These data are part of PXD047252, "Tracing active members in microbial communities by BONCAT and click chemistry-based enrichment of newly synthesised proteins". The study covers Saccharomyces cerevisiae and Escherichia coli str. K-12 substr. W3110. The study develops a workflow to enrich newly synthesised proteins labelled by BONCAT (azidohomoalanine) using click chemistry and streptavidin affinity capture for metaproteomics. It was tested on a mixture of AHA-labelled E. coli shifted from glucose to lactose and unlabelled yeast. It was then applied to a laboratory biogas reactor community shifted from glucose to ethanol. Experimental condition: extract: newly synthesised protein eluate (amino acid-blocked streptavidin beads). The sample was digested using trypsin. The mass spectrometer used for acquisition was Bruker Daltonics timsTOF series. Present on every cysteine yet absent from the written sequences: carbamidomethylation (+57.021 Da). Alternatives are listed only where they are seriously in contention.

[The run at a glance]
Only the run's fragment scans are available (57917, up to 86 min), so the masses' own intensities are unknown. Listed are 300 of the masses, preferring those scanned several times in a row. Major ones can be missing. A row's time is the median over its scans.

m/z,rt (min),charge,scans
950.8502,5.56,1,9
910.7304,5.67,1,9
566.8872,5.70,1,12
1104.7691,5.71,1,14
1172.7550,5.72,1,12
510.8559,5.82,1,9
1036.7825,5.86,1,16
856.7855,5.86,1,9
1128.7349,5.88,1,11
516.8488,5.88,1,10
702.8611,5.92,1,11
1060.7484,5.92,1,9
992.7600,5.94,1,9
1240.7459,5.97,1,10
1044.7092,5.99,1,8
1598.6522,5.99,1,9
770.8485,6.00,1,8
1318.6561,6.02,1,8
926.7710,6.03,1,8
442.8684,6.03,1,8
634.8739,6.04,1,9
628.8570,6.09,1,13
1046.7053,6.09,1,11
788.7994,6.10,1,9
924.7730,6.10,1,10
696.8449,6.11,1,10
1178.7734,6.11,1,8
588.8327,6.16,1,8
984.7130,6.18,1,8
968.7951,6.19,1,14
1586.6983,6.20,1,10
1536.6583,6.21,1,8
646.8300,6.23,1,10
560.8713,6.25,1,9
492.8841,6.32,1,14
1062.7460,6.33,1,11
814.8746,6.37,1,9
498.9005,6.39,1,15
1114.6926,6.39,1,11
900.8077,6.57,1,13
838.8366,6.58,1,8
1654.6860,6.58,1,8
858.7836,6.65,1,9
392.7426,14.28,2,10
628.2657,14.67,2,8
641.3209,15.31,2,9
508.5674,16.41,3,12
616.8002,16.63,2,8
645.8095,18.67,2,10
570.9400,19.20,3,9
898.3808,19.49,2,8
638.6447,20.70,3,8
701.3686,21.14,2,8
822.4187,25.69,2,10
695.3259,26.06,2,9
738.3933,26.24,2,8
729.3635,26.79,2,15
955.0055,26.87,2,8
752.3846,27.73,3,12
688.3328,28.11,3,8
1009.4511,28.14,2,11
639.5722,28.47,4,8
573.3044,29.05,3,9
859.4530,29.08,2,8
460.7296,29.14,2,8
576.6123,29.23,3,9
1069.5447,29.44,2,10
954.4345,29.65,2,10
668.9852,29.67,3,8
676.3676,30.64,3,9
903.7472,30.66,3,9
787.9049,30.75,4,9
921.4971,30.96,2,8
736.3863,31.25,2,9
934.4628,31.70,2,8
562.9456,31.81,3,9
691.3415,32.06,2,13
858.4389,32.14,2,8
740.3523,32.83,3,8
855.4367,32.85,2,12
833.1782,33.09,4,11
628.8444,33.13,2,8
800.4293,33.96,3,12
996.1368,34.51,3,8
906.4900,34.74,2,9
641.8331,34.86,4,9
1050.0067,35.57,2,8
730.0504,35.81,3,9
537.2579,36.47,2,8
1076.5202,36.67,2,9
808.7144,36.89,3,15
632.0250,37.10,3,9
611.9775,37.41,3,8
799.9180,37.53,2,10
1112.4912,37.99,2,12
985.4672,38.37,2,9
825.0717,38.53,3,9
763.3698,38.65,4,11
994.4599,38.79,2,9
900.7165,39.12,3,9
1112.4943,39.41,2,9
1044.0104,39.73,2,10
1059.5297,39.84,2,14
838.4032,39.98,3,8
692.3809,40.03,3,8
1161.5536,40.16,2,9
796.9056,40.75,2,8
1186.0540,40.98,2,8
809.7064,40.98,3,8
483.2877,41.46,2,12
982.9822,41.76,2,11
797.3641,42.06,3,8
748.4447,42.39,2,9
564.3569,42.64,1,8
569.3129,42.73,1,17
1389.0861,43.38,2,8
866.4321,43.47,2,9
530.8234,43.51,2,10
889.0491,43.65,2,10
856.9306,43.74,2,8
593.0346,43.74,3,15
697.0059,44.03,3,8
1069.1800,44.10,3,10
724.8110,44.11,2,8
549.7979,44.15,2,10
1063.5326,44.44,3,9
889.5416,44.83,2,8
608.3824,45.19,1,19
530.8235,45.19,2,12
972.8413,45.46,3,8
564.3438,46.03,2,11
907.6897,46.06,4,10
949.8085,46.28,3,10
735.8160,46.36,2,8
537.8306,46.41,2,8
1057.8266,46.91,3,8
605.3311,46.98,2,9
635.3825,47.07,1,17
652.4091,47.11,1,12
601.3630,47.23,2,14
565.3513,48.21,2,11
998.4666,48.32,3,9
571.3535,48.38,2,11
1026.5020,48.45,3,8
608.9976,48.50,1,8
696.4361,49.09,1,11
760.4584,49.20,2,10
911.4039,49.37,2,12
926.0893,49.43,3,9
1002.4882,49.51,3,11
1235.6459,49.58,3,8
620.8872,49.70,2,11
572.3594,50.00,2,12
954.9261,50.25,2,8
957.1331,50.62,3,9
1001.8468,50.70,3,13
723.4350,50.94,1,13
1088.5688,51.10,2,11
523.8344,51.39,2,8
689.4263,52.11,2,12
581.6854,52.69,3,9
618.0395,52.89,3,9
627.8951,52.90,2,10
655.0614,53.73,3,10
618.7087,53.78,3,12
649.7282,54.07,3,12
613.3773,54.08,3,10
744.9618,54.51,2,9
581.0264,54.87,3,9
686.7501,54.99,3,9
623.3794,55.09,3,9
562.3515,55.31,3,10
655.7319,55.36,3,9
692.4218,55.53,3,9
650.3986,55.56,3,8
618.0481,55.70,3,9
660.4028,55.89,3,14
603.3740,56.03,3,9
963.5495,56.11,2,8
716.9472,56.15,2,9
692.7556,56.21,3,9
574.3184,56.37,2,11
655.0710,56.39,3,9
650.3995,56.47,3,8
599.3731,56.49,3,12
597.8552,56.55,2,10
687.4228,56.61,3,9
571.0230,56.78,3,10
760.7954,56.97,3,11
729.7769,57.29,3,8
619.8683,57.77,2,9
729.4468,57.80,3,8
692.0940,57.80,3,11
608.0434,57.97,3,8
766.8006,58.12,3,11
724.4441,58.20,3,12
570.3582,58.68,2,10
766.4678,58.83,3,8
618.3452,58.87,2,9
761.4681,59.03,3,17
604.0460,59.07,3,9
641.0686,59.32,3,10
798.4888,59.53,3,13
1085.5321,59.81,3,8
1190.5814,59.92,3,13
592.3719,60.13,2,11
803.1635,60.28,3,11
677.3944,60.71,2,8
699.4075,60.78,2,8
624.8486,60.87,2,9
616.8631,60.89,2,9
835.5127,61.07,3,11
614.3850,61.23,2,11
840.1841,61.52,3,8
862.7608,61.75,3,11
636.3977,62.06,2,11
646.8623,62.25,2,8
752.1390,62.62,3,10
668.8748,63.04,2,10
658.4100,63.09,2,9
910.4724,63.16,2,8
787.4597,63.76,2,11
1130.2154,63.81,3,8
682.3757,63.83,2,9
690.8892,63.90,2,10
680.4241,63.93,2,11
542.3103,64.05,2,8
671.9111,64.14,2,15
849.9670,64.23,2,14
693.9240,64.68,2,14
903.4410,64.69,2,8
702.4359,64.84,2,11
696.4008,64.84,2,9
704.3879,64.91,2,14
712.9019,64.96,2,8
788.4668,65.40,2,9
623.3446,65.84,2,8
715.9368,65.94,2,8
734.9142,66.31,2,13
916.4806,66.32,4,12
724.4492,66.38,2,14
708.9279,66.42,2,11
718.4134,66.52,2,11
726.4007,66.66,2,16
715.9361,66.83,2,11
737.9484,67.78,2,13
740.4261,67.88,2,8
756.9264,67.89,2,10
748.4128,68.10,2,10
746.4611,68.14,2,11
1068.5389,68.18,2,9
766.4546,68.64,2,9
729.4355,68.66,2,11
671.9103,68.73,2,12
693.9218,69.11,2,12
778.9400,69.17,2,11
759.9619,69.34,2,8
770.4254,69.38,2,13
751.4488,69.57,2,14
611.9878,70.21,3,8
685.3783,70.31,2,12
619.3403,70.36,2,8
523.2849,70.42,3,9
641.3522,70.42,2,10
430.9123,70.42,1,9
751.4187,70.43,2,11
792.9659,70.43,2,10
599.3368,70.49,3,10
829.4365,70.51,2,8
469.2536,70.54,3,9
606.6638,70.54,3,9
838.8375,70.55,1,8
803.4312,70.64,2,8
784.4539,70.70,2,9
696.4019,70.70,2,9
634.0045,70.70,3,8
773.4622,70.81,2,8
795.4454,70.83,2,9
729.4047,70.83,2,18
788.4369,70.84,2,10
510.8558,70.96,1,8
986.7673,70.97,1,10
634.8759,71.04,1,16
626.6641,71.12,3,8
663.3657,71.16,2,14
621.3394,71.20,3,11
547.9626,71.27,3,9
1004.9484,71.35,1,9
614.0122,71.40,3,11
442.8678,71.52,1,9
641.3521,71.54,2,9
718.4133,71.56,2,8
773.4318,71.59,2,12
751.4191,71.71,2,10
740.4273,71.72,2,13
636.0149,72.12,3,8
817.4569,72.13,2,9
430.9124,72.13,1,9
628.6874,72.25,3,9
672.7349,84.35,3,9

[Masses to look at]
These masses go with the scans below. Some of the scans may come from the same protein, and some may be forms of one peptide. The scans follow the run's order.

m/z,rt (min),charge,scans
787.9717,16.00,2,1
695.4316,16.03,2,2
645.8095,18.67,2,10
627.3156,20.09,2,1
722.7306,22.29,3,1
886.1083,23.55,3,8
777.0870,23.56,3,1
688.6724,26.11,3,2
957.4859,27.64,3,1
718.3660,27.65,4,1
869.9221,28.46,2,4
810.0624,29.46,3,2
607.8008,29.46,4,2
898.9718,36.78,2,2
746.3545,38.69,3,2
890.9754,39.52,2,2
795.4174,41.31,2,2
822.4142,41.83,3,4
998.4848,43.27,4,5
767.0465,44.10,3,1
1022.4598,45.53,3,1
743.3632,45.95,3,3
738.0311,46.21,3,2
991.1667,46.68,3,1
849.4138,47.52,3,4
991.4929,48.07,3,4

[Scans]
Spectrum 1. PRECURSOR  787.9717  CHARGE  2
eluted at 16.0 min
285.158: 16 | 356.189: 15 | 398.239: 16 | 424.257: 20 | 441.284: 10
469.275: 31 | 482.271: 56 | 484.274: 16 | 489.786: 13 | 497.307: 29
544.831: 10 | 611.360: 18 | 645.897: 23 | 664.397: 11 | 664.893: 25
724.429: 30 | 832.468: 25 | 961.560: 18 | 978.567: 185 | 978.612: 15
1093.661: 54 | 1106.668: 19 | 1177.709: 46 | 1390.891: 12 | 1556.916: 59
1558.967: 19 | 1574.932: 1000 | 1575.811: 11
Ranked matches:
* GQVLAKPGTIKPHTK - 90%
Source protein: Elongation factor Tu (tufA, P0A6N3)
Labelled peaks:
mz,ion
482.271,y4
978.567,y9
489.786,y9++
1106.668,y10
1177.709,y11
645.897,y12++
285.158,b3
398.239,b4
469.275,b5
1093.661,b11
664.397,b13++
961.560,y9-NH3
544.831,y10-H2O++
441.284,a5
1574.932,parent
497.307,int PGTIK

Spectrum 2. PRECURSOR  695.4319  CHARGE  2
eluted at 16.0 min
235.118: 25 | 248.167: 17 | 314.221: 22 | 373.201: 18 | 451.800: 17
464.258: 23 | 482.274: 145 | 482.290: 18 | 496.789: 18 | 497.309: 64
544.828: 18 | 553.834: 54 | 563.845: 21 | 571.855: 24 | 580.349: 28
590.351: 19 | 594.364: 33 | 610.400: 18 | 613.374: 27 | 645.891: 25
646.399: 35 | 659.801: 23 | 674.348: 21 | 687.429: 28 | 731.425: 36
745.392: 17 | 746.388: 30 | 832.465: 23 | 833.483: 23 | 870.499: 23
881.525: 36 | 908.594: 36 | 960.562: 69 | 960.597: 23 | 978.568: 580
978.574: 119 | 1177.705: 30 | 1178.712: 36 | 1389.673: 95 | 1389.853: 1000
Compared with scan 1, the neutral mass is about 185.08 Da lighter. Recurring here: that scan's y4, y9, y11 and y12++. Moved by the same mass, divided by the ion's charge: that scan's b11 to 908.594 (b9 here), b13++ to 571.855 (b11++ here).
Ranked matches:
* VLAKPGTIKPHTK - 99%
Source protein: Elongation factor Tu (tufA, P0A6N3)
Labelled peaks:
mz,ion
482.274,y4
881.525,y8
978.574,y9
553.834,y10++
1177.705,y11
645.891,y12++
908.594,b9
571.855,b11++
464.258,y4-H2O
960.562,y9-H2O
544.828,y10-H2O++
580.349,y11-H2O++
613.374,b12-H2O++
1389.853,parent
497.309,int PGTIK
594.364,int PGTIKP
1178.712,y11 isotope

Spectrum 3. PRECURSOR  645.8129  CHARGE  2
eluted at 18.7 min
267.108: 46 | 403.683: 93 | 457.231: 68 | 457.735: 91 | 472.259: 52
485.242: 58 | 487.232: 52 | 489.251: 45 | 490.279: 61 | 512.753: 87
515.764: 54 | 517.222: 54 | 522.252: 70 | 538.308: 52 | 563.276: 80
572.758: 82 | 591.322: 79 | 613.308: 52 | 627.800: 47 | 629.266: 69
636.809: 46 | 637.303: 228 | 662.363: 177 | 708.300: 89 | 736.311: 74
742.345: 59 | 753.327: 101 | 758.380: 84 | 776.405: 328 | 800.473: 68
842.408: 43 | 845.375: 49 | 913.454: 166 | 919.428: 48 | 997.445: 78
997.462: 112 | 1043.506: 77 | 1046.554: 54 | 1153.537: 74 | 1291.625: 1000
Ranked matches:
* DEGGRHTPFFK - 99%
Source protein: Elongation factor Tu (tufA, P0A6N3)
Labelled peaks:
mz,ion
538.308,y4
776.405,y6
1046.554,y9
753.327,b7
997.445,b9
572.758,b10++
736.311,b7-NH3
636.809,parent-H2O++
637.303,parent-NH3++

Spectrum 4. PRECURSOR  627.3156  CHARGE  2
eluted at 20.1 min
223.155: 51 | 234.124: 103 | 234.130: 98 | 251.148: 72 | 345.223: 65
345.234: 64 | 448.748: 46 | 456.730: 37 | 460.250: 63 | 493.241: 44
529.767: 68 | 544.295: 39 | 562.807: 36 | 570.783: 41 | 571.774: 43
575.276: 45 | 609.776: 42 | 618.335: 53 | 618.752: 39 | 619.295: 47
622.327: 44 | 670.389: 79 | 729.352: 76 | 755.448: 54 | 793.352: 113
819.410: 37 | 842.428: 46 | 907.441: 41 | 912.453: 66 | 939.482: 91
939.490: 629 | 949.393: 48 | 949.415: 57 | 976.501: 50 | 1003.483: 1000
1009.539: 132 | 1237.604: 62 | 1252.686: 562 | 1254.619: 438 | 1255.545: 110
Ranked matches:
* IHPIAM(ox)DDGLR - 99%
Source protein: Elongation factor Tu (tufA, P0A6N3)
Labelled peaks:
mz,ion
345.223,y3
460.250,y4
575.276,y5
793.352,y7
1003.483,y9
251.148,b2
729.352,y7-CH4SO
842.428,y8-CH4SO
939.482,y9-CH4SO
493.241,y9-H2O++
223.155,a2

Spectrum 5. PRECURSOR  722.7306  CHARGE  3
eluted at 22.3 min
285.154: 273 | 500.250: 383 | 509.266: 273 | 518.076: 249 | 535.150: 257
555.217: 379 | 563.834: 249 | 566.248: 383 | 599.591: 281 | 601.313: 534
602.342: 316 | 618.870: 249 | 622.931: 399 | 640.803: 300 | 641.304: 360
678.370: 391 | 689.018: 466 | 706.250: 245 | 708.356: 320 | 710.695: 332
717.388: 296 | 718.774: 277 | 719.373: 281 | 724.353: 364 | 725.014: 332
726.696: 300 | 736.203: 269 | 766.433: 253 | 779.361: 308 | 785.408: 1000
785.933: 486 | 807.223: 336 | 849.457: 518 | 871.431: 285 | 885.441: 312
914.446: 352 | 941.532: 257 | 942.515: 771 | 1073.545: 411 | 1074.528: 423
Compared with scan 1, the neutral mass is about 591.24 Da heavier. The peaks in common include that scan's b3. Moved by the same mass, divided by the ion's charge: scan 1's y9++ to 785.408 (y14++ here), y12++ to 941.532 (y17++ here).
Ranked matches:
* GQVLAKPGTIKPHTKFESEV - 60%
Source protein: Elongation factor Tu (tufA, P0A6N3), if the peptide is right
Labelled peaks:
mz,ion
1073.545,y9
601.313,y10++
785.408,y14++
849.457,y15++
941.532,y17++
285.154,b3

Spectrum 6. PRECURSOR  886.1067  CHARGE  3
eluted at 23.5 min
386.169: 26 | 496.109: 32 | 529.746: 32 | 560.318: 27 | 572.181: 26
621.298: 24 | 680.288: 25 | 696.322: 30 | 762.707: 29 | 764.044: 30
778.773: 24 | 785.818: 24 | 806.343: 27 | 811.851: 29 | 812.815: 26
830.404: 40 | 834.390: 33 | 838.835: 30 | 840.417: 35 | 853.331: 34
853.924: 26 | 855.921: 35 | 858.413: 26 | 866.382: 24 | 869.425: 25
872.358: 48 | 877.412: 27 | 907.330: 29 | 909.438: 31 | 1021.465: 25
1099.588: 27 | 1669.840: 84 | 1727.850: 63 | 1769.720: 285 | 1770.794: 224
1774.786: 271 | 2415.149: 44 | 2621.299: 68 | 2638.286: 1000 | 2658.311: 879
Ranked matches:
* QIEHEVSSSGQEVQSSAKEVTQLR - 45%
Source protein: Keratin, type I cytoskeletal 9 (KRT9, P35527, Homo sapiens) (or a close relative), a common contaminant, if the peptide is right
Labelled peaks:
mz,ion
2415.149,y22

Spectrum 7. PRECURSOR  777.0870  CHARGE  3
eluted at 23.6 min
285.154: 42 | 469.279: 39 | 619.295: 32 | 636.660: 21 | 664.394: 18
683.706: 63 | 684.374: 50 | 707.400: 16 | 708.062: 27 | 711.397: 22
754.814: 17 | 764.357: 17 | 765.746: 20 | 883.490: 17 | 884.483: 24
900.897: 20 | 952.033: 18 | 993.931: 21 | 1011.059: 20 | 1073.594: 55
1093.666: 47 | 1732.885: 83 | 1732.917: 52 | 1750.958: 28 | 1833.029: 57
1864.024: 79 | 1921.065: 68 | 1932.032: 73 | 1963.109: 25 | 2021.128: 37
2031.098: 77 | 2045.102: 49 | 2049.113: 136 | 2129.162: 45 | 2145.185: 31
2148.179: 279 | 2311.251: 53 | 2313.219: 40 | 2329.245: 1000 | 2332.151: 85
Compared with scan 1, the neutral mass is about 754.31 Da heavier. Shared peaks include that scan's b3, b5, b11 and b13++. Shifted by that mass: scan 1's y9 to 1732.885 (y15 here), y11 to 1932.032 (y17 here).
Ranked matches:
* GQVLAKPGTIKPHTKFESEVY - 90%
Source protein: Elongation factor Tu (tufA, P0A6N3)
Labelled peaks:
mz,ion
1732.885,y15
1932.032,y17
2045.102,y18
285.154,b3
469.279,b5
1093.666,b11
664.394,b13++
1833.029,b17
2049.113,b19
2148.179,b20
952.033,b18-NH3++
2031.098,b19-H2O
2329.245,parent

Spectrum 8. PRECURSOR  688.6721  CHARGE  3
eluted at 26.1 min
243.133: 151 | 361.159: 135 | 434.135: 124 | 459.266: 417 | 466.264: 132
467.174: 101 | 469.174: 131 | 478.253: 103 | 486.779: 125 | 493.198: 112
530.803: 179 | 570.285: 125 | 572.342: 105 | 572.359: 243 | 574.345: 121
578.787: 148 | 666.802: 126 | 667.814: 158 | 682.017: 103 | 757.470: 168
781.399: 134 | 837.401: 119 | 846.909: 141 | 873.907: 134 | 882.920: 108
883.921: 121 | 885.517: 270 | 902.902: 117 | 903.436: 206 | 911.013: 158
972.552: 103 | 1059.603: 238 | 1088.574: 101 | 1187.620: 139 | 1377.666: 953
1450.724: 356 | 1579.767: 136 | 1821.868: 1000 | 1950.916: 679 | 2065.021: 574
Ranked matches:
* LEGGQEDFESSGAGKIGLGGR - 99%
Source protein: Keratin, type I cytoskeletal 9 (KRT9, P35527, Homo sapiens) (or a close relative), a common contaminant
Labelled peaks:
mz,ion
459.266,y5
572.359,y6
757.470,y8
885.517,y10
972.552,y11
486.779,y11++
1059.603,y12
1450.724,y15
1579.767,y16
882.920,y18++
1821.868,y19
1950.916,y20
243.133,b2
781.399,y16-H2O++
873.907,y18-H2O++

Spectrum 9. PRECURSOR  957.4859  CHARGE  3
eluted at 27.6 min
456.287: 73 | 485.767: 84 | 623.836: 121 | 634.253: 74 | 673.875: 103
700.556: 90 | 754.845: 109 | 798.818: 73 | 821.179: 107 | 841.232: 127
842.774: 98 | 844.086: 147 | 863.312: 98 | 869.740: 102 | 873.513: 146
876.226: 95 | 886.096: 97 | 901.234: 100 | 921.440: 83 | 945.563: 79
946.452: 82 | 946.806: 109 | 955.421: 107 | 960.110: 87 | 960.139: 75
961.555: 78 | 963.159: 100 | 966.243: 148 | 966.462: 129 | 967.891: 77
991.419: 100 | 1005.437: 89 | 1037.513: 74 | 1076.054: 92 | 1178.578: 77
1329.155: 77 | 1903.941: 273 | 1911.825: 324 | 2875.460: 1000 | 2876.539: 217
Ranked matches:
* ITQIEHEVSSSGQEVQSSAKEVTQLR - 60%
Source protein: Keratin, type I cytoskeletal 9 (KRT9, P35527, Homo sapiens) (or a close relative), a common contaminant, if the peptide is right
Labelled peaks:
mz,ion
873.513,y7
623.836,y11++
456.287,b4
1037.513,b9
1903.941,y18-NH3
754.845,b14-NH3++

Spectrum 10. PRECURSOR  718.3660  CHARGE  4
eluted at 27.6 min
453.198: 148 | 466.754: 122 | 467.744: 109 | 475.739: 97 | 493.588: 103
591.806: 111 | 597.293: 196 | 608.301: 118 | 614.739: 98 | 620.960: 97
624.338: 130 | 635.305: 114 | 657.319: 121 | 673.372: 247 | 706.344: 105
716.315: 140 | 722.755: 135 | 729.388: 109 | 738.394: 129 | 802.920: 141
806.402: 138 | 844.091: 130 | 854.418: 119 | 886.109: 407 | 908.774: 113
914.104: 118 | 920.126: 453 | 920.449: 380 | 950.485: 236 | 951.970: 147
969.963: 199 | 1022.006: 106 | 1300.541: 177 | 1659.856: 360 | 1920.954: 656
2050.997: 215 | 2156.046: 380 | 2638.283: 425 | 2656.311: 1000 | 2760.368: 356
Ranked matches: unidentified

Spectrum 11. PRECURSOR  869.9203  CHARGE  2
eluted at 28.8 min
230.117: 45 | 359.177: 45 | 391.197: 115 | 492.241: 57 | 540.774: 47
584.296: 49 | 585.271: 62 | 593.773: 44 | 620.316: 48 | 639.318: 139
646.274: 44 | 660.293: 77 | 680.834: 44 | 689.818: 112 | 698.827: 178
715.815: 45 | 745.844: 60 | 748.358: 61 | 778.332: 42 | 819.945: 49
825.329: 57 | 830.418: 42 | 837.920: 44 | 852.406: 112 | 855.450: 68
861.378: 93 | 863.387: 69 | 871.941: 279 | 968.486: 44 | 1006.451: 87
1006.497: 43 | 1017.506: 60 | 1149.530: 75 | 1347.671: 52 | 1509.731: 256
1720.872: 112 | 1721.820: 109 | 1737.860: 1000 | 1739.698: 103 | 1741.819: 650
Ranked matches:
* NLYTFKNQASNDLPN - 99%
Source protein: Acid stress chaperone HdeB (hdeB, P0AET2)
Labelled peaks:
mz,ion
230.117,y2
391.197,b3
492.241,b4
639.318,b5
540.774,b9++
584.296,b10++
698.827,b12++
1509.731,b13
689.818,b12-H2O++

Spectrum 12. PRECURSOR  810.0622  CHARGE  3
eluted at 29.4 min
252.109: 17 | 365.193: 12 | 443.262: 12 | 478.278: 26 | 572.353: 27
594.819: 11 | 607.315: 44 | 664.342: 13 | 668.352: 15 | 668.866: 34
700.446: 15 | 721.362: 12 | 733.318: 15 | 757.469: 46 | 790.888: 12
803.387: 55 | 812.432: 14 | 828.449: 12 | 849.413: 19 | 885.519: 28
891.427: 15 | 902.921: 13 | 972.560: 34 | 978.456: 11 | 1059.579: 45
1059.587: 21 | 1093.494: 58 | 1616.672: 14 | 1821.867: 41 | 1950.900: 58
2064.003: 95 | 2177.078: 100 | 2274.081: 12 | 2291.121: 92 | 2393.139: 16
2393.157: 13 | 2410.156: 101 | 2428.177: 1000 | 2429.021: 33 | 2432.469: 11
Relative to scan 8, this peptide measures about 364.17 Da heavier. Recurring here: that scan's y6, y8, y10, y11, y12, y19 and y20. Shifted by that mass: that scan's b2 to 607.315 (b5 here).
Ranked matches:
* HNLLEGGQEDFESSGAGKIGLGGR - 99%
Source protein: Keratin, type I cytoskeletal 9 (KRT9, P35527, Homo sapiens) (or a close relative), a common contaminant
Labelled peaks:
mz,ion
572.353,y6
700.446,y7
757.469,y8
885.519,y10
443.262,y10++
972.560,y11
1059.587,y12
594.819,y13++
668.352,y14++
1821.867,y19
1950.900,y20
2064.003,y21
2177.078,y22
2291.121,y23
252.109,b2
365.193,b3
478.278,b4
607.315,b5
664.342,b6
721.362,b7
849.413,b8
978.456,b9
1093.494,b10
902.921,y19-NH3++
2274.081,y23-NH3
2428.177,parent

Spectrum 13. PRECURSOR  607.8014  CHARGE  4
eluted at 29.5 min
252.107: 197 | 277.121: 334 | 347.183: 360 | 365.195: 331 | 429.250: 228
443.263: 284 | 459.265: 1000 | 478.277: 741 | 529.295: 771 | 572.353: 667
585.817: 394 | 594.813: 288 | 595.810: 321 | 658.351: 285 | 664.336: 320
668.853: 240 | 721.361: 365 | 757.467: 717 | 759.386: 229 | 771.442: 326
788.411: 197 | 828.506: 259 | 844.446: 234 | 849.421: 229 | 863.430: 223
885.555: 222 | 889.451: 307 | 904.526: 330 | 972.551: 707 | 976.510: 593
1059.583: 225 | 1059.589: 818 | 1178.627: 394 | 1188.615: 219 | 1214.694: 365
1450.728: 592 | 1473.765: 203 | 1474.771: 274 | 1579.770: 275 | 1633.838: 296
Same neutral mass as scan 12, in a different charge state and at about the same time. The peaks in common include that scan's b7, b8, y6, y8, y10++, y11, y12 and y13++.
Ranked matches:
* HNLLEGGQEDFESSGAGKIGLGGR - 99%
Source protein: Keratin, type I cytoskeletal 9 (KRT9, P35527, Homo sapiens) (or a close relative), a common contaminant
Labelled peaks:
mz,ion
459.265,y5
572.353,y6
757.467,y8
828.506,y9
443.263,y10++
972.551,y11
1059.589,y12
1188.615,y13
594.813,y13++
1450.728,y15
1579.770,y16
252.107,b2
365.195,b3
478.277,b4
664.336,b6
721.361,b7
849.421,b8
585.817,y13-H2O++
347.183,b3-H2O

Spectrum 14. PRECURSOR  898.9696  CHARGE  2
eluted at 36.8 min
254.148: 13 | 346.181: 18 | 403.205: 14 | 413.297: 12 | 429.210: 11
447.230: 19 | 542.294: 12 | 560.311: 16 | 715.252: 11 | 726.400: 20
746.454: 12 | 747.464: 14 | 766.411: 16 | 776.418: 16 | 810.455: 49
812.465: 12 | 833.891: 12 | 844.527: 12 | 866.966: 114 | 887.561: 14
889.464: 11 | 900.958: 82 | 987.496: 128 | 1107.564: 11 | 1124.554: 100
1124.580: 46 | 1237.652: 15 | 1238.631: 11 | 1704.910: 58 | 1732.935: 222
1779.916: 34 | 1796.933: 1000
Ranked matches:
* M(ox)VVTLIHPIAMDDGLR - 90%
Source protein: Elongation factor Tu (tufA, P0A6N3)
Labelled peaks:
mz,ion
987.496,y9
1124.554,y10
1237.652,y11
726.400,y13++
346.181,b3
447.230,b4
560.311,b5
810.455,b7
542.294,b5-H2O
746.454,b7-CH4SO

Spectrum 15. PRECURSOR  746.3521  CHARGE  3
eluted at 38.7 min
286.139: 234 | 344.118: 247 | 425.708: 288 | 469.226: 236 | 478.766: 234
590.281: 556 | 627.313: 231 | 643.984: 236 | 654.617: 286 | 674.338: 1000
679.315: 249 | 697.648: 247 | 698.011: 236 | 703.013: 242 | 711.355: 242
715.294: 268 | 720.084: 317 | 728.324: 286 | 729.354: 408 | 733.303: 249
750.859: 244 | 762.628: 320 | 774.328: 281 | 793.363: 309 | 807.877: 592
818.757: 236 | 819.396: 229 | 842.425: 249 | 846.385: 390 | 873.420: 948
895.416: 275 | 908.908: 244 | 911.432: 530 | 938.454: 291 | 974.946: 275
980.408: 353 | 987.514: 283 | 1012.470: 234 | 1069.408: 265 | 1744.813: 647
Ranked matches: no reliable match

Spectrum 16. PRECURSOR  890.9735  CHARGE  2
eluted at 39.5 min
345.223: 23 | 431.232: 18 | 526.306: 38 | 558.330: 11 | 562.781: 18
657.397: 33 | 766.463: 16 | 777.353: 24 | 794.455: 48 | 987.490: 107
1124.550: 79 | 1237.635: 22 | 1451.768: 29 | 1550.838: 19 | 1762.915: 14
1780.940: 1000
Relative to scan 14, the neutral mass is about 15.99 Da lighter. Shared peaks include that scan's y9, y10 and y11. Shifted by that mass: scan 14's b4 to 431.232, b7 to 794.455.
Ranked matches:
* MVVTLIHPIAMDDGLR - 99%
Source protein: Elongation factor Tu (tufA, P0A6N3)
Labelled peaks:
mz,ion
345.223,y3
777.353,y7
987.490,y9
1124.550,y10
562.781,y10++
1237.635,y11
1451.768,y13
1550.838,y14
431.232,b4
657.397,b6
794.455,b7
526.306,b5-H2O
766.463,a7
1780.940,parent

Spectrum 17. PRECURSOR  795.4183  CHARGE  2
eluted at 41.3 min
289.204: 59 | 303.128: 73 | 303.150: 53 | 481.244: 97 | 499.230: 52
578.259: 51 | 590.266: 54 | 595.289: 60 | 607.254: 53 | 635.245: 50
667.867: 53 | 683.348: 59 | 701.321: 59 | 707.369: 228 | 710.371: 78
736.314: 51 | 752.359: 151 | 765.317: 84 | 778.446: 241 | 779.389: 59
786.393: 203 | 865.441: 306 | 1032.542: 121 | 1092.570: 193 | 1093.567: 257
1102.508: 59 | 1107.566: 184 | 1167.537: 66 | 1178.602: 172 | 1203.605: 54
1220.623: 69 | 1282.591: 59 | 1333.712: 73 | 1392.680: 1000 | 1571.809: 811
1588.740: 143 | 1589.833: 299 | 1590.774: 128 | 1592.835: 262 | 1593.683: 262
Ranked matches:
* QQLQNIIETAFER - 90%
Source protein: 2,3,4,5-tetrahydropyridine-2,6-dicarboxylate N-succinyltransferase (dapD, Q8X8Y7)
Labelled peaks:
mz,ion
752.359,y6
865.441,y7
1092.570,y9
1220.623,y10
1333.712,y11
1203.605,y10-NH3
481.244,b4-NH3
595.289,b5-NH3
1589.833,parent
1093.567,y9 isotope

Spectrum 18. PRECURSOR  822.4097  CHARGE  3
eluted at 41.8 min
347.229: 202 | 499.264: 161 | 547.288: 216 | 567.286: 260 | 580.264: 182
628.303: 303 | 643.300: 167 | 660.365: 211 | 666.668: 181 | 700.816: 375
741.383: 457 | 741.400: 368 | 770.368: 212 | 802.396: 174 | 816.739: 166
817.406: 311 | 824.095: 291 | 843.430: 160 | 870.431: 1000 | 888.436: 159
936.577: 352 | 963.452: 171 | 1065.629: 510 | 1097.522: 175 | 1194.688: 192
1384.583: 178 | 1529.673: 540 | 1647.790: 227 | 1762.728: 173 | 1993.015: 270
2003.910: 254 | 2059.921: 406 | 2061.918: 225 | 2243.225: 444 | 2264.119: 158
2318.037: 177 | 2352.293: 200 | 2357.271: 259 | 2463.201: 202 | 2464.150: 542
Ranked matches:
* DVRQEIECQNQEYSLLLSIK - 90%
Source protein: Keratin, type I cytoskeletal 9 (KRT9, P35527, Homo sapiens) (or a close relative), a common contaminant
Labelled peaks:
mz,ion
347.229,y3
936.577,y8
1065.629,y9
499.264,b4
628.303,b5
741.383,b6
870.431,b7
700.816,b11++
1529.673,b12
1762.728,b14-NH3
816.739,parent-NH3+++

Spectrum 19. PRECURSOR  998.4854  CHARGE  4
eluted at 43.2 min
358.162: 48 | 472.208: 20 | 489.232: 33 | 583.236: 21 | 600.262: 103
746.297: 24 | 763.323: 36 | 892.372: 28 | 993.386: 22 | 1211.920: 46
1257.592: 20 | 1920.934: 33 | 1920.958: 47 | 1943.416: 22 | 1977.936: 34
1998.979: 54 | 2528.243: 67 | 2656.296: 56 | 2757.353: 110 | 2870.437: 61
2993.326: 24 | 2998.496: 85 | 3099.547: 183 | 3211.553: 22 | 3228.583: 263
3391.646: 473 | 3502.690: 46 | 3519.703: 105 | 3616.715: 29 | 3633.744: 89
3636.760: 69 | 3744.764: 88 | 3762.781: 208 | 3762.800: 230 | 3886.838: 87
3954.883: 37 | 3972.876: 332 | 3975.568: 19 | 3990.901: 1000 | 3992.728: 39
Ranked matches:
* DIENQYETQITQIEHEVSSSGQEVQSSAKEVTQLR - 90%
Source protein: Keratin, type I cytoskeletal 9 (KRT9, P35527, Homo sapiens) (or a close relative), a common contaminant
Labelled peaks:
mz,ion
1920.958,y18
2528.243,y23
2656.296,y24
2757.353,y25
2870.437,y26
2998.496,y27
3099.547,y28
3228.583,y29
3391.646,y30
3519.703,y31
3633.744,y32
1211.920,y32+++
3762.800,y33
358.162,b3
600.262,b5
763.323,b6
892.372,b7
3211.553,y29-NH3
3502.690,y31-NH3
3616.715,y32-NH3
3744.764,y33-H2O
583.236,b5-NH3
746.297,b6-NH3
3990.901,parent

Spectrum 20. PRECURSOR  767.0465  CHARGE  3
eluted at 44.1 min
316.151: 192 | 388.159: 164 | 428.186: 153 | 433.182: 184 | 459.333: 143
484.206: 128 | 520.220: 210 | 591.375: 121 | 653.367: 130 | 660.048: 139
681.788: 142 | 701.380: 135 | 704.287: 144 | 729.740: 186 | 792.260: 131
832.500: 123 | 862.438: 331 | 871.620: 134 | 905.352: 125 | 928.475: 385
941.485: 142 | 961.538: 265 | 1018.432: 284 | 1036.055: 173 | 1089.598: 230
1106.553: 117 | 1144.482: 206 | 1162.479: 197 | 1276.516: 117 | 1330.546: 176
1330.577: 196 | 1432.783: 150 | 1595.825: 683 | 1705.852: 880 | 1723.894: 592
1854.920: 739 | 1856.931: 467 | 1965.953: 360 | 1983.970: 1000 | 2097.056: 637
Ranked matches:
* SDLEMQYETLQEELMALKK - 99%
Source protein: Keratin, type I cytoskeletal 9 (KRT9, P35527, Homo sapiens) (or a close relative), a common contaminant
Labelled peaks:
mz,ion
459.333,y4
832.500,y7
961.538,y8
1089.598,y9
1432.783,y12
1595.825,y13
1723.894,y14
862.438,y14++
1854.920,y15
1983.970,y16
2097.056,y17
1106.553,y18++
316.151,b3
704.287,b6
1705.852,y14-H2O
1965.953,y16-H2O

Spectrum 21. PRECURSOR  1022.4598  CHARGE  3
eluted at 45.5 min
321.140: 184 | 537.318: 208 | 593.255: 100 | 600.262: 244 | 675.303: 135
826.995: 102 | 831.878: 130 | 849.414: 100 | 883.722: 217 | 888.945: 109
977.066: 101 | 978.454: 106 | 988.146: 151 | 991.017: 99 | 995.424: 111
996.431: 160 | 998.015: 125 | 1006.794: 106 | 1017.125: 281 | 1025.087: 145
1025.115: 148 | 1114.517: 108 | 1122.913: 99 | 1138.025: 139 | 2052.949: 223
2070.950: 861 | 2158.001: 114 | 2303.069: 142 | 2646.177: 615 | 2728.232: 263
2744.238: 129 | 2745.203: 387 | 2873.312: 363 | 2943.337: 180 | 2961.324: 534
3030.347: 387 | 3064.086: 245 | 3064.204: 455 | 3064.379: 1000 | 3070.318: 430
Relative to scan 19, this peptide measures about 925.55 Da lighter. Shared peaks include that scan's b5. Shifted by that mass: that scan's y18 to 995.424 (y10 here), y29 to 2303.069 (y21 here).
Ranked matches:
* DIENQYETQITQIEHEVSSSGQEVQSS - 80%
Source protein: Keratin, type I cytoskeletal 9 (KRT9, P35527, Homo sapiens) (or a close relative), a common contaminant, if the peptide is right
Labelled peaks:
mz,ion
321.140,y3
995.424,y10
2303.069,y21
600.262,b5
2070.950,b17
2158.001,b18
2646.177,b23
2745.203,b24
2873.312,b25
2052.949,b17-H2O
1114.517,b19-NH3++
2728.232,b24-NH3
2943.337,b26-NH3

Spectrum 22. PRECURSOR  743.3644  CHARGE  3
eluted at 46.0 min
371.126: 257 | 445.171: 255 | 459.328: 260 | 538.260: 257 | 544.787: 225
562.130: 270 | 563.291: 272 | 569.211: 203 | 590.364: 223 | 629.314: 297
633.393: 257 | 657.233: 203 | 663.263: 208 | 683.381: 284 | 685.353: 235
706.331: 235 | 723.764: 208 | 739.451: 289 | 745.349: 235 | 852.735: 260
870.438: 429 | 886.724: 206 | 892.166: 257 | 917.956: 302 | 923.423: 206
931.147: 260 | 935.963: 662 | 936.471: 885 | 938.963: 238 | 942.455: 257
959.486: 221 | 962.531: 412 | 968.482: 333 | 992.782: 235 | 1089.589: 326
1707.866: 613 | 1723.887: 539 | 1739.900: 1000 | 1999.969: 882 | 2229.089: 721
Compared with scan 20, the neutral mass is about 71.05 Da lighter. The peaks in common include scan 20's y4, y9 and y14.
Ranked matches:
* DLEM(ox)QYETLQEELMALKK - 85%
Source protein: Keratin, type I cytoskeletal 9 (KRT9, P35527, Homo sapiens) (or a close relative), a common contaminant
Labelled peaks:
mz,ion
459.328,y4
590.364,y5
1089.589,y9
1723.887,y14
935.963,y15++
1999.969,y16
936.471,y15++ isotope

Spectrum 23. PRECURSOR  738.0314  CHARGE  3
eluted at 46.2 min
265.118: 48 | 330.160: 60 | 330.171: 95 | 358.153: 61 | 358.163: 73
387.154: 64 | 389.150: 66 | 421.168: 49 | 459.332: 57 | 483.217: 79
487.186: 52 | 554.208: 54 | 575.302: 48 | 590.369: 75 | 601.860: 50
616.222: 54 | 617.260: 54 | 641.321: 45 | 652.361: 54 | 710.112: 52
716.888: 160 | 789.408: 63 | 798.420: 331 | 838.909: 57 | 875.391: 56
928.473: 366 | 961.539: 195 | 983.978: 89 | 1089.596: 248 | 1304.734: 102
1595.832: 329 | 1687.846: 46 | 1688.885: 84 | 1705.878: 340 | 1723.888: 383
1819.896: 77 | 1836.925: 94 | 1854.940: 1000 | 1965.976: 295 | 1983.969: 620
Against scan 22, this peptide measures about 16.00 Da lighter. Shared peaks include that scan's y4, y5, y9 and y14. Shifted by that mass: scan 22's y16 to 1983.969.
Ranked matches:
* DLEMQYETLQEELMALKK - 99%
Source protein: Keratin, type I cytoskeletal 9 (KRT9, P35527, Homo sapiens) (or a close relative), a common contaminant
Labelled peaks:
mz,ion
459.332,y4
590.369,y5
961.539,y8
1089.596,y9
652.361,y11++
716.888,y12++
1595.832,y13
798.420,y13++
1723.888,y14
1854.940,y15
1983.969,y16
358.163,b3
617.260,b5
789.408,y13-H2O++
1705.878,y14-H2O
1836.925,y15-H2O
1965.976,y16-H2O
983.978,y16-NH3++
389.150,int EMQ
421.168,int QYE

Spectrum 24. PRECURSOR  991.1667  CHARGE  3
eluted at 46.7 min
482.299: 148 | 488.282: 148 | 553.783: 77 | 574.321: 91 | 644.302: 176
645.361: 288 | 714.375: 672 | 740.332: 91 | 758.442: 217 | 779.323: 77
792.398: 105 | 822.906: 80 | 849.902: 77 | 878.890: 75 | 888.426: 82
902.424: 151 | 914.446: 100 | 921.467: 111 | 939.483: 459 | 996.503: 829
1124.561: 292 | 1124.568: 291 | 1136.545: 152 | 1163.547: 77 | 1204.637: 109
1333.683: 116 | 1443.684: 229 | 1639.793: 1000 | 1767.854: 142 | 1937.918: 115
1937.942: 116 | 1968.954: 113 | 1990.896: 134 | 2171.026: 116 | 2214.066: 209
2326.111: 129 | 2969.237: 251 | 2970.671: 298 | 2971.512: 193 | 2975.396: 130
Ranked matches:
* AIPTVYLFQNGQPVDGFQGPQPEEAIR - 90%
Source protein: Chaperedoxin (cnoX, P77395)
Labelled peaks:
mz,ion
488.282,y4
714.375,y6
939.483,y8
996.503,y9
1124.568,y10
1443.684,y13
1639.793,y15
1767.854,y16
2214.066,y20
482.299,b5
645.361,b6
758.442,b7
1204.637,b11
921.467,y8-H2O
553.783,y10-H2O++
574.321,int PTVYL
644.302,int PVDGFQ

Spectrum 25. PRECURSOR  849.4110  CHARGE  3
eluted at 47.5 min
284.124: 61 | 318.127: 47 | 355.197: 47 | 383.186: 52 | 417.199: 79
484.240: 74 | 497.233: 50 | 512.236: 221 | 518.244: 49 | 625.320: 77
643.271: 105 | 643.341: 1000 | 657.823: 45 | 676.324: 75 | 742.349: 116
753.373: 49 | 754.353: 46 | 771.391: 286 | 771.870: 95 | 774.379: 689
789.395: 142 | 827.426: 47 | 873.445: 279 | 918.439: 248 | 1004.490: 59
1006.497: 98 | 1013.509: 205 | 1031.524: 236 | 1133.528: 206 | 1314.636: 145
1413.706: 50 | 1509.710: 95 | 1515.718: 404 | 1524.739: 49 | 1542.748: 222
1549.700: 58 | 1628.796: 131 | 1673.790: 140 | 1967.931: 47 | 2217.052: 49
Ranked matches:
* TTDVTGTIELPEGVEMVMPGDNIK - 99%
Source protein: Elongation factor Tu (tufA, P0A6N3)
Labelled peaks:
mz,ion
643.341,y6
774.379,y7
873.445,y8
1004.490,y9
1133.528,y10
1515.718,y14
1628.796,y15
318.127,b3
417.199,b4
518.244,b5
789.395,b8
918.439,b9
1031.524,b10
1314.636,b13
1413.706,b14
1542.748,b15
1673.790,b16
771.391,b8-H2O
1013.509,b10-H2O
1524.739,b15-H2O
284.124,int PEG
497.233,int PGDNI
512.236,int PEGVE
643.271,int PEGVEM

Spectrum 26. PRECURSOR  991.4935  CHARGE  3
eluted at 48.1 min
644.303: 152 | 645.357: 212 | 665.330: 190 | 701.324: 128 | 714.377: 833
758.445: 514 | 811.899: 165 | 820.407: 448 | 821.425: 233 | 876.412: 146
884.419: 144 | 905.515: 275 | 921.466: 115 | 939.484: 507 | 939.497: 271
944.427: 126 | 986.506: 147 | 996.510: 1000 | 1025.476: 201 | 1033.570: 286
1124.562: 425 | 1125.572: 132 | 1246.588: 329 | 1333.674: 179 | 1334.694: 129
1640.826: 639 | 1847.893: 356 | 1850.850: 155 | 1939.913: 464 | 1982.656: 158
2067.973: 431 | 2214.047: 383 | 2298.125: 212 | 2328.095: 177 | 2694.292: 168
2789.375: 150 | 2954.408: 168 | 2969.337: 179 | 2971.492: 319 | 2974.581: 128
Against scan 24, this peptide measures about 0.98 Da heavier. Shared peaks include that scan's b6, b7, y6, y8, y9 and y10.
Ranked matches:
* AIPTVYLFQN(deam)GQPVDGFQGPQPEEAIR - 85%
Source protein: Chaperedoxin (cnoX, P77395)
Labelled peaks:
mz,ion
714.377,y6
939.484,y8
996.510,y9
1124.562,y10
820.407,y15++
1939.913,y18
2067.973,y19
2328.095,y21
645.357,b6
758.445,b7
905.515,b8
1033.570,b9
1333.674,b12
921.466,y8-H2O
811.899,y15-NH3++
1025.476,y19-H2O++
644.303,int PVDGFQ
1125.572,y10 isotope

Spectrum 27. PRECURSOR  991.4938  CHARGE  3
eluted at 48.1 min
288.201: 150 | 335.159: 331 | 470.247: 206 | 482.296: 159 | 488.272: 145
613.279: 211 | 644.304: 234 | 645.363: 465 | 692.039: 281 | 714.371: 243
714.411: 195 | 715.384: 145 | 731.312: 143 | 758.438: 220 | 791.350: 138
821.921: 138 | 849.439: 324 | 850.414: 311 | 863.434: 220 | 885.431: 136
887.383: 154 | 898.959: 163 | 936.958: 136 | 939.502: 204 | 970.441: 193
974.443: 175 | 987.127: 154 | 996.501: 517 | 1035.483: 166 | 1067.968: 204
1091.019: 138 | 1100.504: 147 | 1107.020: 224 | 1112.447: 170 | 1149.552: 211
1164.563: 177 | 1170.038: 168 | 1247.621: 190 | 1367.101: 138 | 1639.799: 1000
The same precursor as scan 26 and at about the same time. The peaks in common include that scan's b6, b7, y6, y8 and y9.
Ranked matches:
* AIPTVYLFQN(deam)GQPVDGFQGPQPEEAIR - 80%
Source protein: Chaperedoxin (cnoX, P77395), if the peptide is right
Labelled peaks:
mz,ion
288.201,y2
714.371,y6
939.502,y8
470.247,y8++
996.501,y9
1639.799,y15
1164.563,y21++
482.296,b5
645.363,b6
758.438,b7
644.304,int PVDGFQ

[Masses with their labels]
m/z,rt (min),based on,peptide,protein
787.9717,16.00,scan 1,GQVLAKPGTIKPHTK,tufA
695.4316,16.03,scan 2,VLAKPGTIKPHTK,tufA
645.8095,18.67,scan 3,DEGGRHTPFFK,tufA
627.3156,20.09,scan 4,IHPIAM(ox)DDGLR,tufA
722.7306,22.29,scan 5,GQVLAKPGTIKPHTKFESEV (uncertain),"tufA, if the peptide is right"
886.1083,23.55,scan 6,QIEHEVSSSGQEVQSSAKEVTQLR (only a guess),"KRT9 of Homo sapiens (or a close relative), a contaminant, if the peptide is right"
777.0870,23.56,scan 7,GQVLAKPGTIKPHTKFESEVY,tufA
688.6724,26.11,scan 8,LEGGQEDFESSGAGKIGLGGR,"KRT9 of Homo sapiens (or a close relative), a contaminant"
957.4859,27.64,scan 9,ITQIEHEVSSSGQEVQSSAKEVTQLR (uncertain),"KRT9 of Homo sapiens (or a close relative), a contaminant, if the peptide is right"
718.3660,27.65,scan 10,unassigned,-
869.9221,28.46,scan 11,NLYTFKNQASNDLPN,hdeB
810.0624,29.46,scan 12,HNLLEGGQEDFESSGAGKIGLGGR,"KRT9 of Homo sapiens (or a close relative), a contaminant"
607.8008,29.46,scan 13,HNLLEGGQEDFESSGAGKIGLGGR,"KRT9 of Homo sapiens (or a close relative), a contaminant"
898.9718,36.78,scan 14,M(ox)VVTLIHPIAMDDGLR,tufA
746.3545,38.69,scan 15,unassigned,-
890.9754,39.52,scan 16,MVVTLIHPIAMDDGLR,tufA
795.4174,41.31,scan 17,QQLQNIIETAFER,dapD
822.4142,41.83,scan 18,DVRQEIECQNQEYSLLLSIK,"KRT9 of Homo sapiens (or a close relative), a contaminant"
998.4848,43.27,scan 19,DIENQYETQITQIEHEVSSSGQEVQSSAKEVTQLR,"KRT9 of Homo sapiens (or a close relative), a contaminant"
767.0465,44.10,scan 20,SDLEMQYETLQEELMALKK,"KRT9 of Homo sapiens (or a close relative), a contaminant"
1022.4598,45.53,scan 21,DIENQYETQITQIEHEVSSSGQEVQSS (uncertain),"KRT9 of Homo sapiens (or a close relative), a contaminant, if the peptide is right"
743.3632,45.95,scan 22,DLEM(ox)QYETLQEELMALKK,"KRT9 of Homo sapiens (or a close relative), a contaminant"
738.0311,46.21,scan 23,DLEMQYETLQEELMALKK,"KRT9 of Homo sapiens (or a close relative), a contaminant"
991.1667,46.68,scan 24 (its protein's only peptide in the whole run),AIPTVYLFQNGQPVDGFQGPQPEEAIR,cnoX (rests on one peptide)
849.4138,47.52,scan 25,TTDVTGTIELPEGVEMVMPGDNIK,tufA
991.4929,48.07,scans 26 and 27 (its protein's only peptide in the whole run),AIPTVYLFQN(deam)GQPVDGFQGPQPEEAIR,cnoX (rests on one peptide)

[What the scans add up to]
- Scans 1, 2, 3, 4, 7, 14, 16 and 25: 7 peptides of Elongation factor Tu (tufA, P0A6N3). These scans cover residues 290-310, 315-325 and 335-374 of its 394 residues. Scan 5 may belong here too.
- Scans 8, 12, 13, 18, 19, 20, 22 and 23: 6 peptides of Keratin, type I cytoskeletal 9 (KRT9, P35527, Homo sapiens), a common contaminant. These scans cover residues 272-290, 340-374, 425-444 and 455-478 of its 623 residues. Scans 6, 9 and 21 may belong here too.